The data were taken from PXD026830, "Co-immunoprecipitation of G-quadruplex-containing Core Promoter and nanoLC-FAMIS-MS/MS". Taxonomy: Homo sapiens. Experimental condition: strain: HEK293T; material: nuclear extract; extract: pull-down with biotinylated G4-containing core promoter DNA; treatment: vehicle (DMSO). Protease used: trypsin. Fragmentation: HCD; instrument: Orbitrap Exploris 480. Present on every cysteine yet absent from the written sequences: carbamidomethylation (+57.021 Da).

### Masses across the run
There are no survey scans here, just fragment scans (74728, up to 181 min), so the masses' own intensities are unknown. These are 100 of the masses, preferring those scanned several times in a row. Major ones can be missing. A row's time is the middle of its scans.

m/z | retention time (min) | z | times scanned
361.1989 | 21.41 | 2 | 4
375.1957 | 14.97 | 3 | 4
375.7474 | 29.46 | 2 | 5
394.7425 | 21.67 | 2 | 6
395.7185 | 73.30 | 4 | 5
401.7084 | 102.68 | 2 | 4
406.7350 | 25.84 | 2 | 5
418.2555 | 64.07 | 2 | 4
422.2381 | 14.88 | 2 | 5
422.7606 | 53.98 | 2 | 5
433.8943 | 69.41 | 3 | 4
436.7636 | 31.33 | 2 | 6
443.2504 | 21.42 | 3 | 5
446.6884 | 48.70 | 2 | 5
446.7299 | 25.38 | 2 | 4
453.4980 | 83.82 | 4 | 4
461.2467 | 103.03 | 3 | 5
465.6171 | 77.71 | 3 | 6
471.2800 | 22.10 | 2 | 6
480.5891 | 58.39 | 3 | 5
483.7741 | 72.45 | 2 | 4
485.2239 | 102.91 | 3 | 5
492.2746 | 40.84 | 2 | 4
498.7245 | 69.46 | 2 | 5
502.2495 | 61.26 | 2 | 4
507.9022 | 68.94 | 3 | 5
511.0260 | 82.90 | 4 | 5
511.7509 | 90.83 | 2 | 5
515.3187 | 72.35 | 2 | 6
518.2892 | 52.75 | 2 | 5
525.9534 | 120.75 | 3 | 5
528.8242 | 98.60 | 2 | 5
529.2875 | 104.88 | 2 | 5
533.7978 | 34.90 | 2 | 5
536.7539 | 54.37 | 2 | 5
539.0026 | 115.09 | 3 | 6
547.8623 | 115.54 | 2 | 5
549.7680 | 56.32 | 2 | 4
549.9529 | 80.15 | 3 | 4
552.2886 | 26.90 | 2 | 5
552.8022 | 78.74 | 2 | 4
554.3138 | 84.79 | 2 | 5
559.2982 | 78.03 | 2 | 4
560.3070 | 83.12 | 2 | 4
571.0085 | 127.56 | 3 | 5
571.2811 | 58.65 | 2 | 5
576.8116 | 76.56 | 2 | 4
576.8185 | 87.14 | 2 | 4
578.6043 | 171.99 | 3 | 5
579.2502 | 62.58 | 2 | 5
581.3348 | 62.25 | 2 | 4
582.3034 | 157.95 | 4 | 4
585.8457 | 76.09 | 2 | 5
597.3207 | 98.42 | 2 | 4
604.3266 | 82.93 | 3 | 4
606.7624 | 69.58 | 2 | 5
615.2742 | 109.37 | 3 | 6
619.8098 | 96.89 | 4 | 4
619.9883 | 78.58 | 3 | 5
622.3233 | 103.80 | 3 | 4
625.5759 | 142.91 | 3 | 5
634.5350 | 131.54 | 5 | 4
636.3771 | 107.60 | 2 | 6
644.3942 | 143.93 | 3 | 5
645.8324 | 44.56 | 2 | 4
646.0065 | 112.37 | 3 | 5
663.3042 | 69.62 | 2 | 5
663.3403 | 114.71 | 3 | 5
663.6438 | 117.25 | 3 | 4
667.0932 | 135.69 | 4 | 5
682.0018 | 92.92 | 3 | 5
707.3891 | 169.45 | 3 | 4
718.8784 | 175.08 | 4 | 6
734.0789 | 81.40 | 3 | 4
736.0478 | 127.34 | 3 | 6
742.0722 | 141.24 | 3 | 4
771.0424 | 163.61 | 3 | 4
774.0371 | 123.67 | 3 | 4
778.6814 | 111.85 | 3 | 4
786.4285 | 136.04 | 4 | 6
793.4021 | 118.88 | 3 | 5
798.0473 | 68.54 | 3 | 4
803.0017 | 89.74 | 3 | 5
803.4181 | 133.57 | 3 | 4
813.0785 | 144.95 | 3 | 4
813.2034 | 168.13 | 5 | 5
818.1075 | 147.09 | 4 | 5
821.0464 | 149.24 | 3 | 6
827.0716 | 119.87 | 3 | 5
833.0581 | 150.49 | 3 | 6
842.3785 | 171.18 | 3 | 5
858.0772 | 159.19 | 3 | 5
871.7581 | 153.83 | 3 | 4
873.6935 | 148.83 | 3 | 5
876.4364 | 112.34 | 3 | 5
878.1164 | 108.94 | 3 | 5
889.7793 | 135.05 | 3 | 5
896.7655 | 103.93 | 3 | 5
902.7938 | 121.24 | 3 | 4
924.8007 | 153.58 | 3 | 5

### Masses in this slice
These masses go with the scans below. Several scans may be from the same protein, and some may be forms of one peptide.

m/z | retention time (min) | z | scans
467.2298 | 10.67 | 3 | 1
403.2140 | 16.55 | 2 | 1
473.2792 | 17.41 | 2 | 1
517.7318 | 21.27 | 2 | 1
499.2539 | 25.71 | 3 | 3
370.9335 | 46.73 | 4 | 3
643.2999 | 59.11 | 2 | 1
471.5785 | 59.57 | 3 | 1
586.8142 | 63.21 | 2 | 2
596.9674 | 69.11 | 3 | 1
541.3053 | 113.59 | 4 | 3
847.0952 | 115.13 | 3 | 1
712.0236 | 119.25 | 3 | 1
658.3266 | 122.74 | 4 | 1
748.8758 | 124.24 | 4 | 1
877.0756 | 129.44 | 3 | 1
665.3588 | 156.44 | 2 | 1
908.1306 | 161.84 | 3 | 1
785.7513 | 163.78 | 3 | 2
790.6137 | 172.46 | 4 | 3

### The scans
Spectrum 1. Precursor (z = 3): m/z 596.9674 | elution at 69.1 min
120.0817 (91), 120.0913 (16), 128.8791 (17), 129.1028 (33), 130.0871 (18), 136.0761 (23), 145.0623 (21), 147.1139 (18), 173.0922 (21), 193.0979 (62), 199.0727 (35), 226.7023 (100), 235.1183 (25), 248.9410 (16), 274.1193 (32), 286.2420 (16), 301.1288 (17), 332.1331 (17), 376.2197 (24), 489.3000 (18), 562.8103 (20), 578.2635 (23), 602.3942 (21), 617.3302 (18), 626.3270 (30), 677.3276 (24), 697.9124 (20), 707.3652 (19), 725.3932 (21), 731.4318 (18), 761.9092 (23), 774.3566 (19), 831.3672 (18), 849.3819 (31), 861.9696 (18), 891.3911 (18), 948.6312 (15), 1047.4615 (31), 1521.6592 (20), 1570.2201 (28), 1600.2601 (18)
Suggested sequence: GSPEDKDSEIELLTAGK (90%)
Source protein: Midasin (MDN1, Q9NU22)
Peak identities:
m/z 147.1139: y1 +K
m/z 376.2197: y4 +TAG
m/z 489.3000: y5 +L
m/z 602.3942: y6 +L
m/z 731.4318: y7 +E
m/z 145.0623: b2 +GS
m/z 129.1028: y1-H2O
m/z 130.0871: y1-NH3

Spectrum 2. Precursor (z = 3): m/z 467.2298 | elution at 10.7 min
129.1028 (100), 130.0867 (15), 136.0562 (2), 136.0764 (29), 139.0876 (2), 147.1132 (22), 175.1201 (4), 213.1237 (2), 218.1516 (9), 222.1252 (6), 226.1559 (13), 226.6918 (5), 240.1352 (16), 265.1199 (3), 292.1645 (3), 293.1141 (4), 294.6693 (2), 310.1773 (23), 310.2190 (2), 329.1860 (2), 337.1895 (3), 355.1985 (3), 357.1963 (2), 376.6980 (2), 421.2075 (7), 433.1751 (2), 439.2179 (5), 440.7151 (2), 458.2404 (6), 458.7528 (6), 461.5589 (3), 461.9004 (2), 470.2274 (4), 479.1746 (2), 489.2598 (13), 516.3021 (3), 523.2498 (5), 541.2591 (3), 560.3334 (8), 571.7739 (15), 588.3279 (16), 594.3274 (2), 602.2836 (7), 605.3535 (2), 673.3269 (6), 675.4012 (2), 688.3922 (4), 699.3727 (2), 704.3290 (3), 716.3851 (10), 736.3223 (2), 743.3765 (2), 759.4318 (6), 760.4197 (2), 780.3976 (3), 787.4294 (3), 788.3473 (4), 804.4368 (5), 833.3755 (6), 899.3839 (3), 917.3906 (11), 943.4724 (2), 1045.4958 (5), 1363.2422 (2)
Suggested sequence: EKPKEDAYEYK (99%)
Source protein: U3 small nucleolar ribonucleoprotein protein MPP10 (MPHOSPH10, O00566)
Peak identities:
m/z 147.1132: y1 +K
m/z 310.1773: y2 +Y
m/z 439.2179: y3 +E
m/z 602.2836: y4 +Y
m/z 673.3269: y5 +A
m/z 788.3473: y6 +D
m/z 917.3906: y7 +E
m/z 1045.4958: y8 +K
m/z 523.2498: y8++
m/z 571.7739: y9++ +P
m/z 355.1985: b3 +EKP
m/z 129.1028: y1-H2O
m/z 130.0867: y1-NH3
m/z 292.1645: y2-H2O
m/z 421.2075: y3-H2O
m/z 899.3839: y7-H2O
m/z 240.1352: b2-H2O
m/z 337.1895: b3-H2O
m/z 594.3274: b5-H2O
m/z 780.3976: b7-H2O
m/z 461.5589: precursor-NH3+++
m/z 470.2274: PKED internal
m/z 541.2591: PKEDA internal
m/z 704.3290: PKEDAY internal
m/z 136.0764: imm(Y)

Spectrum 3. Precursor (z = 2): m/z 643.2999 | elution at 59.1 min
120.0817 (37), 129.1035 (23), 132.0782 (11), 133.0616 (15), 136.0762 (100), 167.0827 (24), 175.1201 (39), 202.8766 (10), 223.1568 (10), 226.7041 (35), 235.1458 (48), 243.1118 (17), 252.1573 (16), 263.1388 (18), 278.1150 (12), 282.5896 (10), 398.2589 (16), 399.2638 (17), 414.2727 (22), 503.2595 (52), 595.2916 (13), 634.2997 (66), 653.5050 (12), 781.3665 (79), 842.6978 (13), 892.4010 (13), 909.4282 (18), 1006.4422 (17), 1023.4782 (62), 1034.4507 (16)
Suggested sequence: VYNQFMGGVDR (90%)
Source protein: Chimeric ERCC6-PGBD3 protein (ERCC6, P0DP91) (or a close relative)
Peak identities:
m/z 175.1201: y1 +R
m/z 503.2595: y5
m/z 634.2997: y6 +M
m/z 781.3665: y7 +F
m/z 909.4282: y8 +Q
m/z 1023.4782: y9 +N
m/z 263.1388: b2 +VY
m/z 892.4010: y8-NH3
m/z 1006.4422: y9-NH3
m/z 235.1458: a2
m/z 243.1118: NQ internal
m/z 278.1150: YN internal
m/z 120.0817: imm(F)
m/z 136.0762: imm(Y)

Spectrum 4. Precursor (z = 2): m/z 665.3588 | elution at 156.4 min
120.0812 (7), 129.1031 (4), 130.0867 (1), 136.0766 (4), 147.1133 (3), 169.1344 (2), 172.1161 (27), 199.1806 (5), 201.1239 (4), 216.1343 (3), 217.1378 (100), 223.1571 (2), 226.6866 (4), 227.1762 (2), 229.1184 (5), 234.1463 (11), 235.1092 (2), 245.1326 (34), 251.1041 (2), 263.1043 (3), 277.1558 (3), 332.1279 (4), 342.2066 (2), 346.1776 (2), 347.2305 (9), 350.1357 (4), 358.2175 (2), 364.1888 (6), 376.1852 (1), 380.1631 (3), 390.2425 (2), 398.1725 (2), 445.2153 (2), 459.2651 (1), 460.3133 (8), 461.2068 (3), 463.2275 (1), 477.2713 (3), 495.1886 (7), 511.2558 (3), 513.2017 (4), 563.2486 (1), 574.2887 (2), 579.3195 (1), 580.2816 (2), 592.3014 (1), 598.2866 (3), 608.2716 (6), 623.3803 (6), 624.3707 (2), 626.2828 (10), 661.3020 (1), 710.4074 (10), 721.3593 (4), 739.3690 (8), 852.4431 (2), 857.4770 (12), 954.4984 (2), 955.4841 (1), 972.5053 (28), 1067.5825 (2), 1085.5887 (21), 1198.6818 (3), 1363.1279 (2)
Suggested sequence: MLIDFSYLLSK (99%)
Source protein: Histone acetyltransferase KAT7 (KAT7, O95251)
Peak identities:
m/z 147.1133: y1 +K
m/z 234.1463: y2 +S
m/z 347.2305: y3 +L
m/z 460.3133: y4 +L
m/z 623.3803: y5 +Y
m/z 710.4074: y6 +S
m/z 857.4770: y7 +F
m/z 972.5053: y8 +D
m/z 1085.5887: y9 +I
m/z 1198.6818: y10 +L
m/z 245.1326: b2 +ML
m/z 358.2175: b3 +I
m/z 129.1031: y1-H2O
m/z 130.0867: y1-NH3
m/z 216.1343: y2-H2O
m/z 954.4984: y8-H2O
m/z 955.4841: y8-NH3
m/z 1067.5825: y9-H2O
m/z 217.1378: a2
m/z 199.1806: LI-CO internal
m/z 201.1239: LS internal
m/z 227.1762: LI internal
m/z 229.1184: ID internal
m/z 235.1092: FS internal
m/z 251.1041: SY internal
m/z 263.1043: DF internal
m/z 277.1558: YL internal
m/z 332.1279: DFS-H2O internal
m/z 346.1776: SYL-H2O internal
m/z 350.1357: DFS internal
m/z 364.1888: SYL internal
m/z 376.1852: IDF internal
m/z 380.1631: FSY-H2O internal
m/z 390.2425: YLL internal
m/z 398.1725: FSY internal
m/z 477.2713: SYLL internal
m/z 511.2558: FSYL internal
m/z 513.2017: DFSY internal
m/z 120.0812: imm(F)
m/z 136.0766: imm(Y)

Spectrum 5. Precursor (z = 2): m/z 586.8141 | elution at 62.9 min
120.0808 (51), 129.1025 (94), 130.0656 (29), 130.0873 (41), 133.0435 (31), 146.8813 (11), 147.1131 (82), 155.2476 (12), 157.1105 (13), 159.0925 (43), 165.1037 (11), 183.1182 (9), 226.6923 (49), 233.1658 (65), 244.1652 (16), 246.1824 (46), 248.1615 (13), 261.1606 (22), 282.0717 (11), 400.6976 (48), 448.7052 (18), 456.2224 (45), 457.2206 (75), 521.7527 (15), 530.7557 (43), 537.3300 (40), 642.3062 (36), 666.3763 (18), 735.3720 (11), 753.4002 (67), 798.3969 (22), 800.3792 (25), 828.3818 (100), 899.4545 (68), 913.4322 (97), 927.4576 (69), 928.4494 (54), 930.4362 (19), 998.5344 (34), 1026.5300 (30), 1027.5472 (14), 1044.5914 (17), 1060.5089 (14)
Suggested sequence: RPSDWWVVK (99%)
Source protein: Centromere protein C (CENPC, Q03188)
Peak identities:
m/z 147.1131: y1 +K
m/z 246.1824: y2 +V
m/z 456.2224: b4
m/z 642.3062: b5 +W
m/z 828.3818: b6 +W
m/z 927.4576: b7 +V
m/z 1026.5300: b8 +V
m/z 129.1025: y1-H2O
m/z 130.0873: y1-NH3
m/z 899.4545: a7
m/z 159.0925: imm(W)

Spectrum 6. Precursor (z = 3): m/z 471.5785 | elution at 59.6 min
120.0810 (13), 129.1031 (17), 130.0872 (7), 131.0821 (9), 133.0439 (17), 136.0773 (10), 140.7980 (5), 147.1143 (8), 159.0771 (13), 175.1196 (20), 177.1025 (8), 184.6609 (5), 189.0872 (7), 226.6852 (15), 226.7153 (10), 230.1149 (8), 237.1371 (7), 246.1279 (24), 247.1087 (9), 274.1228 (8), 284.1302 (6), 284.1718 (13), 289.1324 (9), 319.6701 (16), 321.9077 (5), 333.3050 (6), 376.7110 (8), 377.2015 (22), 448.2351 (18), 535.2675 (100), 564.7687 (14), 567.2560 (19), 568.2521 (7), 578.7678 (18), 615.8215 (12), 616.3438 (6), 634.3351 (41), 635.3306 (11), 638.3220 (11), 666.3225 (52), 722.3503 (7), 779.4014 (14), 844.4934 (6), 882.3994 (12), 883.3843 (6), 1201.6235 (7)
Suggested sequence: TDVHNVLVSAAMR (90%)
Source protein: Chimeric ERCC6-PGBD3 protein (ERCC6, P0DP91) (or a close relative)
Peak identities:
m/z 175.1196: y1 +R
m/z 377.2015: y3 +AM
m/z 448.2351: y4 +A
m/z 535.2675: y5 +S
m/z 634.3351: y6 +V
m/z 567.2560: b5
m/z 284.1302: b5++
m/z 666.3225: b6 +V
m/z 779.4014: b7 +L
m/z 289.1324: y2-NH3
m/z 189.0872: a2
m/z 131.0821: SA-CO internal
m/z 159.0771: SA internal
m/z 230.1149: SAA internal
m/z 237.1371: VH internal
m/z 274.1228: AAM internal

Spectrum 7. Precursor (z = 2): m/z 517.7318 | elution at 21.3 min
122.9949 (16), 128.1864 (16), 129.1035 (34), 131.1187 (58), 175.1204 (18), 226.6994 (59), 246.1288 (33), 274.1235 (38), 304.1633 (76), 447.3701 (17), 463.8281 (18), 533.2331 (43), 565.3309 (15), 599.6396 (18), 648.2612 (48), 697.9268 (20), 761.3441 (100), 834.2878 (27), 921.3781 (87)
Suggested sequence: ICLDNDER (99%)
Source protein: Centromere protein C (CENPC, Q03188)
Peak identities:
m/z 175.1204: y1 +R
m/z 304.1633: y2 +E
m/z 533.2331: y4 +ND
m/z 648.2612: y5 +D
m/z 761.3441: y6 +L
m/z 921.3781: y7 +C
m/z 274.1235: b2 +IC
m/z 246.1288: a2

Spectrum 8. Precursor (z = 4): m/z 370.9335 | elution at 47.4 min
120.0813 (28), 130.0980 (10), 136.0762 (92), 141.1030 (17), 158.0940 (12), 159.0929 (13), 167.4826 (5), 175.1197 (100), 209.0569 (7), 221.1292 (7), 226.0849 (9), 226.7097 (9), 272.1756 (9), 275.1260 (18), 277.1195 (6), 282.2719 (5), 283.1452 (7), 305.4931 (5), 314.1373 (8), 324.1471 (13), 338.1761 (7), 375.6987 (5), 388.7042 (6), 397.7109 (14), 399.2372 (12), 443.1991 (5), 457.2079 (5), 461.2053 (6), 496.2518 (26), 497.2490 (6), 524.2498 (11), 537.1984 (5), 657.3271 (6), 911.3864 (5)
Suggested sequence: unassigned

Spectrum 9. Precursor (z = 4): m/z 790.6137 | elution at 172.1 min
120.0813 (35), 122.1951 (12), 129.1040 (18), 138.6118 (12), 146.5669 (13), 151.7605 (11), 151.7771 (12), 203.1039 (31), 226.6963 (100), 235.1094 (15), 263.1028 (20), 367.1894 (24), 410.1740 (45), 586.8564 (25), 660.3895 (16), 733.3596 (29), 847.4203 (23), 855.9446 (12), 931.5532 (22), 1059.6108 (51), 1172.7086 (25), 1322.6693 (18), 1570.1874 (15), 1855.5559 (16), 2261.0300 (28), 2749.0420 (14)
Suggested sequence: not identified

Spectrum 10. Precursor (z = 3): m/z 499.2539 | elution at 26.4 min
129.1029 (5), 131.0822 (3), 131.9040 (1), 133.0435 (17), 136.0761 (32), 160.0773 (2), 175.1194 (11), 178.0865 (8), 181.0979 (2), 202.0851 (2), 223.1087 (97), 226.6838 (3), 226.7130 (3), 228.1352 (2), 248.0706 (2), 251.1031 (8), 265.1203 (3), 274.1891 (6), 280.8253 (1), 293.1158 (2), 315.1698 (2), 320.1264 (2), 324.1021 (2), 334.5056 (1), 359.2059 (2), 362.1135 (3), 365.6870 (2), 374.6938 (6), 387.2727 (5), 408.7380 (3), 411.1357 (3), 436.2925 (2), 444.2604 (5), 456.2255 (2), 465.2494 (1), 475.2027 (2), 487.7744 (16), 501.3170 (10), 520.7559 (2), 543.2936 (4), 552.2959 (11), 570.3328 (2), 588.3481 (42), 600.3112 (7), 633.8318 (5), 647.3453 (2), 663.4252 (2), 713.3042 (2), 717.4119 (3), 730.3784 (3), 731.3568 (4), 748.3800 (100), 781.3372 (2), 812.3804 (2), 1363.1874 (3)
Suggested sequence: NPLM(ox)YLTGVQTDK (60%)
Source protein: Integrin alpha-2 (ITGA2, P17301), if the peptide is right
Peak identities:
m/z 647.3453: y6
m/z 374.6938: y7++ +T
m/z 748.3800: b6
m/z 129.1029: y1-H2O
m/z 315.1698: y6-H2O++
m/z 730.3784: y7-H2O
m/z 365.6870: y7-H2O++
m/z 633.8318: y11-H2O++
m/z 731.3568: b6-NH3
m/z 136.0761: imm(Y)

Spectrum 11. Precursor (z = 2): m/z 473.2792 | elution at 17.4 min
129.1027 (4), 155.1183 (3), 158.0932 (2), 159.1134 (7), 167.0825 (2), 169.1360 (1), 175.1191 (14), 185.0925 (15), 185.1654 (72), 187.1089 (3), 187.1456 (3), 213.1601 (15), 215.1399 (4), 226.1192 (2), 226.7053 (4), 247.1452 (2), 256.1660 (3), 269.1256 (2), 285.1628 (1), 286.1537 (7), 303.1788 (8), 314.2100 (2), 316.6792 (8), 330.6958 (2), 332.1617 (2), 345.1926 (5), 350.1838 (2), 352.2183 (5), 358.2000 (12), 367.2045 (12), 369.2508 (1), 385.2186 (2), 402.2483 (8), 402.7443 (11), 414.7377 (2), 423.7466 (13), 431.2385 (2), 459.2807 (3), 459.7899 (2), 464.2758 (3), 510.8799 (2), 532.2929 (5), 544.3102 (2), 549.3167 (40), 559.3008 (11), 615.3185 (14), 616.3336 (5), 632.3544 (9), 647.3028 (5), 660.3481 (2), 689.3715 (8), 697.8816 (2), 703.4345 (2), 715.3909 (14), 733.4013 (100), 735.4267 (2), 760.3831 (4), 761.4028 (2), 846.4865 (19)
Suggested sequence: VLTSLAWR (80%)
Source protein: Multimerin-2 (MMRN2, Q9H8L6), if the peptide is right
Peak identities:
m/z 175.1191: y1 +R
m/z 632.3544: y5
m/z 316.6792: y5++
m/z 733.4013: y6 +T
m/z 367.2045: y6++
m/z 846.4865: y7 +L
m/z 423.7466: y7++
m/z 213.1601: b2 +VL
m/z 314.2100: b3 +T
m/z 158.0932: y1-NH3
m/z 715.3909: y6-H2O
m/z 358.2000: y6-H2O++
m/z 414.7377: y7-H2O++
m/z 185.1654: a2
m/z 464.2758: precursor-H2O++
m/z 187.1456: LT-CO internal
m/z 215.1399: LT internal

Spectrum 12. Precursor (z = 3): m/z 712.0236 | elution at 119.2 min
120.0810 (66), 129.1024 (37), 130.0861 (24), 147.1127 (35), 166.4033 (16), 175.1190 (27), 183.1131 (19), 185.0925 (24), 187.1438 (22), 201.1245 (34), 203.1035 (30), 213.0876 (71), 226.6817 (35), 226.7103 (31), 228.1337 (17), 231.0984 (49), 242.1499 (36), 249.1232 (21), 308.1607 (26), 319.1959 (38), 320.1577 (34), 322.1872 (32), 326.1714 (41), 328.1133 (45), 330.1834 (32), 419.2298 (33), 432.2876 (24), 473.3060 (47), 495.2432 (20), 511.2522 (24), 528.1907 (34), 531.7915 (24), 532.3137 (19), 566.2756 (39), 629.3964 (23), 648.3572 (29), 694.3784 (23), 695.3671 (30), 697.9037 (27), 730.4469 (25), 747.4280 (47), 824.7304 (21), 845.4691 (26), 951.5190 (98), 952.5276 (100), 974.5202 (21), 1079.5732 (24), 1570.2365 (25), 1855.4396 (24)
Suggested sequence: VTFALPDDAETEDTGVLNVK (90%)
Source protein: U3 small nucleolar ribonucleoprotein protein MPP10 (MPHOSPH10, O00566)
Peak identities:
m/z 147.1127: y1 +K
m/z 473.3060: y4 +LNV
m/z 629.3964: y6 +GV
m/z 730.4469: y7 +T
m/z 845.4691: y8 +D
m/z 974.5202: y9 +E
m/z 201.1245: b2 +VT
m/z 419.2298: b4 +FA
m/z 532.3137: b5 +L
m/z 129.1024: y1-H2O
m/z 130.0861: y1-NH3
m/z 183.1131: b2-H2O
m/z 330.1834: b3-H2O
m/z 326.1714: LPD internal
m/z 328.1133: PDD internal
m/z 528.1907: PDDAE internal
m/z 120.0810: imm(F)

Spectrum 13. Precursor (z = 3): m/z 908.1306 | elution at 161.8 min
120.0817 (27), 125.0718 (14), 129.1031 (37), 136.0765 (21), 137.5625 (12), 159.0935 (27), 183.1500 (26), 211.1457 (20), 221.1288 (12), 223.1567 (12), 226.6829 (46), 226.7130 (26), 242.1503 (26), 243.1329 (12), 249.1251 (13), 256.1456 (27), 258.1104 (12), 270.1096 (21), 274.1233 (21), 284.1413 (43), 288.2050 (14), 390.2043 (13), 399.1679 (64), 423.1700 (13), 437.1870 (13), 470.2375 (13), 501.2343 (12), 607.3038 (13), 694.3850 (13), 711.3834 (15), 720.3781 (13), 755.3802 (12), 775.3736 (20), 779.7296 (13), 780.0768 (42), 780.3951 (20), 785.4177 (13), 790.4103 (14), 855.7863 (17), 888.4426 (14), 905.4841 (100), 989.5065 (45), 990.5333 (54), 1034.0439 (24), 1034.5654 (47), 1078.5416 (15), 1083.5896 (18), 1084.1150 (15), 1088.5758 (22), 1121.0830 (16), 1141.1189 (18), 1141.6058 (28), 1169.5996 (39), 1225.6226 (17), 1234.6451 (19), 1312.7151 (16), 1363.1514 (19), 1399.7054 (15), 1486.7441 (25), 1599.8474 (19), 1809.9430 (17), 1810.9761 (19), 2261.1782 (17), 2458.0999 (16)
Suggested sequence: ASPWDVSGLPILSSSHVTLGEWVER (90%)
Source protein: Midasin (MDN1, Q9NU22)
Peak identities:
m/z 775.3736: y6
m/z 888.4426: y7 +L
m/z 989.5065: y8 +T
m/z 1088.5758: y9 +V
m/z 1225.6226: y10 +H
m/z 1399.7054: y12 +SS
m/z 1486.7441: y13 +S
m/z 1809.9430: y16 +PIL
m/z 905.4841: y16++
m/z 990.5333: y18++ +GL
m/z 1034.0439: y19++ +S
m/z 1083.5896: y20++ +V
m/z 399.1679: PWD internal
m/z 159.0935: imm(W)

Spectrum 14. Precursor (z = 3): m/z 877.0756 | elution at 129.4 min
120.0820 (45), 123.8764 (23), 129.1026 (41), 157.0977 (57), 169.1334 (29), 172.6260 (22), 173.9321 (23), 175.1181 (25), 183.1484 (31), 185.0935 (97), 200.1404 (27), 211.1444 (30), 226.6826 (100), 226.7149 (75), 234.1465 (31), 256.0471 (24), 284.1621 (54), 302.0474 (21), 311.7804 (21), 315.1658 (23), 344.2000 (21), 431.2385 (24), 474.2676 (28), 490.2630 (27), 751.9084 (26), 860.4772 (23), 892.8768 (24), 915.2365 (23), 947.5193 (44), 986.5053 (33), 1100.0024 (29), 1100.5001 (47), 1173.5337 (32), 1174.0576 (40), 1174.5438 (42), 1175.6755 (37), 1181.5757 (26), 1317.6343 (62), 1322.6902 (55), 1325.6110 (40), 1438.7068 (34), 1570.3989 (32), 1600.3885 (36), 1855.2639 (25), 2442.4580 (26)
Suggested sequence: SPVFSDEDSDLDFDISKLEQQSK (90%)
Source protein: U3 small nucleolar ribonucleoprotein protein MPP10 (MPHOSPH10, O00566)
Peak identities:
m/z 234.1465: y2 +SK
m/z 490.2630: y4 +QQ
m/z 860.4772: y7 +KLE
m/z 947.5193: y8 +S
m/z 474.2676: y8++
m/z 1322.6902: y11 +FDI
m/z 1100.0024: y19++
m/z 1173.5337: y20++ +F
m/z 185.0935: b2 +SP
m/z 284.1621: b3 +V
m/z 129.1026: y1-H2O
m/z 157.0977: a2
m/z 344.2000: PVF internal
m/z 120.0820: imm(F)
m/z 1100.5001: y19++ isotope

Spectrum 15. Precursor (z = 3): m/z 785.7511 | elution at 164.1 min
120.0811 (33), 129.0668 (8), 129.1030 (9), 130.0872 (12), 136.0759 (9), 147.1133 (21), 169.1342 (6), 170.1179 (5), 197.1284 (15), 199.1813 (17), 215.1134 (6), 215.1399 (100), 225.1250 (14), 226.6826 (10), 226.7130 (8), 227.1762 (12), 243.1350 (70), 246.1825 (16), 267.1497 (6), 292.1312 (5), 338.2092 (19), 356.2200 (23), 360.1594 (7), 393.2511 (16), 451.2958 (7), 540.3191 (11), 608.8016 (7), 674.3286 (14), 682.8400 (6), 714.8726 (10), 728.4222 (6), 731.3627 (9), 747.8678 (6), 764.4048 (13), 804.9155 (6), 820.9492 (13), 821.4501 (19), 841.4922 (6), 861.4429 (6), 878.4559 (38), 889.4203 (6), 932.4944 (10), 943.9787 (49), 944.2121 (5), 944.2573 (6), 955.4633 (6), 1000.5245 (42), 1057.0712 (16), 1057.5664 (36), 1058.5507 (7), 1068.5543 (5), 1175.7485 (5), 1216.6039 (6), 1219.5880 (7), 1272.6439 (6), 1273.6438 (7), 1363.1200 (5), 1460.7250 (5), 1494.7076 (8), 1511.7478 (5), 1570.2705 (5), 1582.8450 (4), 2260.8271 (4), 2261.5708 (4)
Suggested sequence: EIILMDLVRPQDTYQFFVK (99%)
Source protein: Centromere protein C (CENPC, Q03188)
Peak identities:
m/z 147.1133: y1 +K
m/z 246.1825: y2 +V
m/z 393.2511: y3 +F
m/z 197.1284: y3++
m/z 540.3191: y4 +F
m/z 932.4944: y7 +TYQ
m/z 1272.6439: y10 +PQD
m/z 714.8726: y11++ +R
m/z 764.4048: y12++ +V
m/z 820.9492: y13++ +L
m/z 878.4559: y14++ +D
m/z 943.9787: y15++ +M
m/z 1000.5245: y16++ +L
m/z 1057.0712: y17++ +I
m/z 243.1350: b2 +EI
m/z 356.2200: b3 +I
m/z 129.1030: y1-H2O
m/z 130.0872: y1-NH3
m/z 225.1250: b2-H2O
m/z 338.2092: b3-H2O
m/z 451.2958: b4-H2O
m/z 215.1399: a2
m/z 199.1813: II-CO internal
m/z 227.1762: II internal
m/z 292.1312: YQ internal
m/z 360.1594: LMD internal
m/z 120.0811: imm(F)
m/z 136.0759: imm(Y)
m/z 821.4501: y13++ isotope
m/z 1057.5664: y17++ isotope
m/z 1273.6438: y10 isotope

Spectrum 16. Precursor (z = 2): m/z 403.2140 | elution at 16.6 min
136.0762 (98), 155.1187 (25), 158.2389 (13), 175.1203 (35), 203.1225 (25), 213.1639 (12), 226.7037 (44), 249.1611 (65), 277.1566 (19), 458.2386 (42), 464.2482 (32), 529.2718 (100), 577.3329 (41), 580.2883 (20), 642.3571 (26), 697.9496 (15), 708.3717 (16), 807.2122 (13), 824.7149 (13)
Suggested sequence: YLAGPER (98%)
Source protein: Homeobox protein Nkx-6.1 (NKX6-1, P78426) (or a close relative)
Peak identities:
m/z 175.1203: y1 +R
m/z 458.2386: y4 +GPE
m/z 529.2718: y5 +A
m/z 642.3571: y6 +L
m/z 277.1566: b2 +YL
m/z 249.1611: a2
m/z 136.0762: imm(Y)

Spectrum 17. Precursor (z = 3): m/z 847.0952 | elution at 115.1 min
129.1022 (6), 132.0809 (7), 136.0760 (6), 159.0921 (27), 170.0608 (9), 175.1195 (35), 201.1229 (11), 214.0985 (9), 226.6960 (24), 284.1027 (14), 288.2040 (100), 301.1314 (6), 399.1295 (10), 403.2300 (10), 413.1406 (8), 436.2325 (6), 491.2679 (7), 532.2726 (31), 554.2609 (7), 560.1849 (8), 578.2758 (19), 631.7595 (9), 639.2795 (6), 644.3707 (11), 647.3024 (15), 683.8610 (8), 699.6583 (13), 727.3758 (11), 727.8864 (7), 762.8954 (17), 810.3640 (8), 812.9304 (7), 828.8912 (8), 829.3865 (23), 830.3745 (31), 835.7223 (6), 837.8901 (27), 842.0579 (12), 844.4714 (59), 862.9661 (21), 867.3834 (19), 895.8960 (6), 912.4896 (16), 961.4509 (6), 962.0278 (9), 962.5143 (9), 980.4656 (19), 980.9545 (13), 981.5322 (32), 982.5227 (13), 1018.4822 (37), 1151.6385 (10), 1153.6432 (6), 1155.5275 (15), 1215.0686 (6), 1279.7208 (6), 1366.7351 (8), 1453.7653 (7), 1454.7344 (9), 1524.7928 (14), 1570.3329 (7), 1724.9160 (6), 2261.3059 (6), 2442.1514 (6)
Suggested sequence: WNDNSVVTVASSGAGIHPLCLVSR (90%)
Source protein: Chimeric ERCC6-PGBD3 protein (ERCC6, P0DP91) (or a close relative)
Peak identities:
m/z 175.1195: y1 +R
m/z 844.4714: y7
m/z 981.5322: y8 +H
m/z 491.2679: y8++
m/z 1151.6385: y10 +GI
m/z 1366.7351: y13 +SGA
m/z 683.8610: y13++
m/z 1453.7653: y14 +S
m/z 727.3758: y14++
m/z 1524.7928: y15 +A
m/z 762.8954: y15++
m/z 1724.9160: y17 +TV
m/z 862.9661: y17++
m/z 912.4896: y18++ +V
m/z 962.0278: y19++ +V
m/z 301.1314: b2 +WN
m/z 284.1027: b2-NH3
m/z 399.1295: b3-NH3
m/z 1155.5275: b11-H2O
m/z 159.0921: imm(W)

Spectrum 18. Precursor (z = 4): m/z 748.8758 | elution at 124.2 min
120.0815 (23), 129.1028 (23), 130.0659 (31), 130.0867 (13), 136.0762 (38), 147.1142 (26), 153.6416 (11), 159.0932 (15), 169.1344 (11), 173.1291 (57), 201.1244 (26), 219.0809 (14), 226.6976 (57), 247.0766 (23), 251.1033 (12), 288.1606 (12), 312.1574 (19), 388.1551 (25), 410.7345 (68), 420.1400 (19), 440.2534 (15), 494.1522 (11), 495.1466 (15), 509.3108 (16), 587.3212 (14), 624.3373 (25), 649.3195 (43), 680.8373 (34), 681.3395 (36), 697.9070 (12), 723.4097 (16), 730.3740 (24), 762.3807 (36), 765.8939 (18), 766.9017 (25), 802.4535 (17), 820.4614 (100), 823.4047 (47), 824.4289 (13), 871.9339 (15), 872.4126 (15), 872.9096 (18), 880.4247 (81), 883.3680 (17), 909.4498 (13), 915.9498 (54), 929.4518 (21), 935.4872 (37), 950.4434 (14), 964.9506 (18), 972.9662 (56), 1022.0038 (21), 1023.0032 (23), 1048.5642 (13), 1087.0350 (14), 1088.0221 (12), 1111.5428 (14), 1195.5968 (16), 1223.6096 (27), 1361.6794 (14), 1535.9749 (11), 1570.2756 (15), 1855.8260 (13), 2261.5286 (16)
Suggested sequence: DRFETIFSNLHVADNANLDPVDKFSK (99%)
Source protein: Chimeric ERCC6-PGBD3 protein (ERCC6, P0DP91) (or a close relative)
Peak identities:
m/z 147.1142: y1 +K
m/z 509.3108: y4 +KFS
m/z 624.3373: y5 +D
m/z 723.4097: y6 +V
m/z 820.4614: y7 +P
m/z 410.7345: y7++
m/z 935.4872: y8 +D
m/z 1048.5642: y9 +L
m/z 762.3807: b6
m/z 909.4498: b7 +F
m/z 1223.6096: b10 +SNL
m/z 680.8373: b11++ +H
m/z 730.3740: b12++ +V
m/z 765.8939: b13++ +A
m/z 823.4047: b14++ +D
m/z 880.4247: b15++ +N
m/z 915.9498: b16++ +A
m/z 972.9662: b17++ +N
m/z 1087.0350: b19++ +LD
m/z 129.1028: y1-H2O
m/z 130.0867: y1-NH3
m/z 802.4535: y7-H2O
m/z 312.1574: DPV internal
m/z 440.2534: PVDK internal
m/z 587.3212: PVDKF internal
m/z 120.0815: imm(F)
m/z 681.3395: b11++ isotope

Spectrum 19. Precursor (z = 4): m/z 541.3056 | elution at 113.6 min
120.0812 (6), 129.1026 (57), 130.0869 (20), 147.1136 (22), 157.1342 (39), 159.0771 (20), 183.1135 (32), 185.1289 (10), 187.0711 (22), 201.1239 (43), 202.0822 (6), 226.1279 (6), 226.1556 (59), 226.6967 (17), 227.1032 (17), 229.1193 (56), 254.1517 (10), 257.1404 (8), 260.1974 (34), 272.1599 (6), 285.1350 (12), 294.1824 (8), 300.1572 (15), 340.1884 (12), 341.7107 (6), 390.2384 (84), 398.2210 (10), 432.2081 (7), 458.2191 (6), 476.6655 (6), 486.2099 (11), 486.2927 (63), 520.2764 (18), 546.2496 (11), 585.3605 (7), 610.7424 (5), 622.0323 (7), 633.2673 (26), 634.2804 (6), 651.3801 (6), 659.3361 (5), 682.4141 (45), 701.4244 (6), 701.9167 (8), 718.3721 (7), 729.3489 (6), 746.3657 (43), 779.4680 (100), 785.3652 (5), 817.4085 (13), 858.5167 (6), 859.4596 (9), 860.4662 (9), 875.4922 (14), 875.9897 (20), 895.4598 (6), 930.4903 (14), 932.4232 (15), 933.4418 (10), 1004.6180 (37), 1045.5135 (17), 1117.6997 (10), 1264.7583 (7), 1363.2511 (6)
Suggested sequence: LDALSNFHFIPKPPVPEIK (99%)
Source protein: U3 small nucleolar ribonucleoprotein protein MPP10 (MPHOSPH10, O00566)
Peak identities:
m/z 147.1136: y1 +K
m/z 260.1974: y2 +I
m/z 486.2927: y4 +PE
m/z 585.3605: y5 +V
m/z 682.4141: y6 +P
m/z 341.7107: y6++
m/z 779.4680: y7 +P
m/z 390.2384: y7++
m/z 1004.6180: y9 +PK
m/z 1117.6997: y10 +I
m/z 1264.7583: y11 +F
m/z 701.4244: y12++ +H
m/z 875.4922: y15++ +SNF
m/z 229.1193: b2 +LD
m/z 300.1572: b3 +A
m/z 1045.5135: b9
m/z 129.1026: y1-H2O
m/z 130.0869: y1-NH3
m/z 201.1239: a2
m/z 272.1599: a3
m/z 157.1342: AL-CO internal
m/z 159.0771: DA-CO internal
m/z 185.1289: AL internal
m/z 187.0711: DA internal
m/z 202.0822: SN internal
m/z 226.1556: PK internal
m/z 227.1032: PE internal
m/z 257.1404: FH-CO internal
m/z 285.1350: FH internal
m/z 294.1824: PPV internal
m/z 340.1884: PEI internal
m/z 398.2210: HFI internal
m/z 486.2099: SNFH internal
m/z 520.2764: PPVPE internal
m/z 546.2496: NFHF internal
m/z 120.0812: imm(F)
m/z 875.9897: y15++ isotope

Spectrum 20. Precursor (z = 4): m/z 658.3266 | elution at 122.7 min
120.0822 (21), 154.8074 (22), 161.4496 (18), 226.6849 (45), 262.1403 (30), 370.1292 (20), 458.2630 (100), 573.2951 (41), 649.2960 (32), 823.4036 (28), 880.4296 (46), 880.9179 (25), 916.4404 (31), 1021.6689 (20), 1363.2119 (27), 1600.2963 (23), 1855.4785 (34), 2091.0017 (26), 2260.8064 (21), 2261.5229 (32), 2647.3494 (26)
Compared with scan 18, this peptide measures about 362.20 Da lighter. Recurring here: scan 18's b14++ and b15++. Moved by the same mass: that scan's y5 to 262.1403 (y2 here), y7 to 458.2630 (y4 here), y8 to 573.2951 (y5 here).
Suggested sequence: DRFETIFSNLHVADNANLDPVDK (90%)
Source protein: Chimeric ERCC6-PGBD3 protein (ERCC6, P0DP91) (or a close relative)
Peak identities:
m/z 262.1403: y2 +DK
m/z 458.2630: y4 +PV
m/z 573.2951: y5 +D
m/z 649.2960: b5
m/z 823.4036: b14++
m/z 880.4296: b15++ +N
m/z 120.0822: imm(F)

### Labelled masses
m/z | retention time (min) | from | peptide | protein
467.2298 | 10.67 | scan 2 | EKPKEDAYEYK | MPHOSPH10
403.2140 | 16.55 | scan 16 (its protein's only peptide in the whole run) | YLAGPER | NKX6-1 (or a close relative) (rests on one peptide)
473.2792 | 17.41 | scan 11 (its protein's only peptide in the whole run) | VLTSLAWR (uncertain) | MMRN2, if the peptide is right (rests on one peptide)
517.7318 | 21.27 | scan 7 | ICLDNDER | CENPC
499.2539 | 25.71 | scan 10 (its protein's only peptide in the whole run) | NPLM(ox)YLTGVQTDK (uncertain) | ITGA2, if the peptide is right (rests on one peptide)
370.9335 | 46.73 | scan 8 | unlabelled | -
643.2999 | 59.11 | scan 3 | VYNQFMGGVDR | ERCC6 (or a close relative)
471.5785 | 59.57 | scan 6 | TDVHNVLVSAAMR | ERCC6 (or a close relative)
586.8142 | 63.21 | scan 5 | RPSDWWVVK | CENPC
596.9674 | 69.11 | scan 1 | GSPEDKDSEIELLTAGK | MDN1
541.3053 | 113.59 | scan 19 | LDALSNFHFIPKPPVPEIK | MPHOSPH10
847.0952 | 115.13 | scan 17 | WNDNSVVTVASSGAGIHPLCLVSR | ERCC6 (or a close relative)
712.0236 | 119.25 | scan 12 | VTFALPDDAETEDTGVLNVK | MPHOSPH10
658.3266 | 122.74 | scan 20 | DRFETIFSNLHVADNANLDPVDK | ERCC6 (or a close relative)
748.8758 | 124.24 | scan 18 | DRFETIFSNLHVADNANLDPVDKFSK | ERCC6 (or a close relative)
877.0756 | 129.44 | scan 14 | SPVFSDEDSDLDFDISKLEQQSK | MPHOSPH10
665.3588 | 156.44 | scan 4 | MLIDFSYLLSK | KAT7
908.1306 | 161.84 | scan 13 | ASPWDVSGLPILSSSHVTLGEWVER | MDN1
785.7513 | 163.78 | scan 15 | EIILMDLVRPQDTYQFFVK | CENPC
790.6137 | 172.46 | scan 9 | unlabelled | -

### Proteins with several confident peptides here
- Scans 1 and 13: 2 peptides of Midasin (MDN1, Q9NU22). These scans cover residues 1497-1513 and 3080-3104 of its 5596 residues.
- Scans 2, 12, 14 and 19: 4 peptides of U3 small nucleolar ribonucleoprotein protein MPP10 (MPHOSPH10, O00566). These scans cover residues 163-185, 331-350, 445-455 and 507-525 of its 681 residues.
- Scans 3, 6, 17, 18 and 20: 5 peptides of Chimeric ERCC6-PGBD3 protein (ERCC6, P0DP91). These scans cover residues 674-686, 688-713, 881-904 and 923-933 of its 1061 residues. Each could also come from a close relative.
- Scans 5, 7 and 15: 3 peptides of Centromere protein C (CENPC, Q03188). These scans cover residues 526-534, 799-806 and 834-852 of its 943 residues.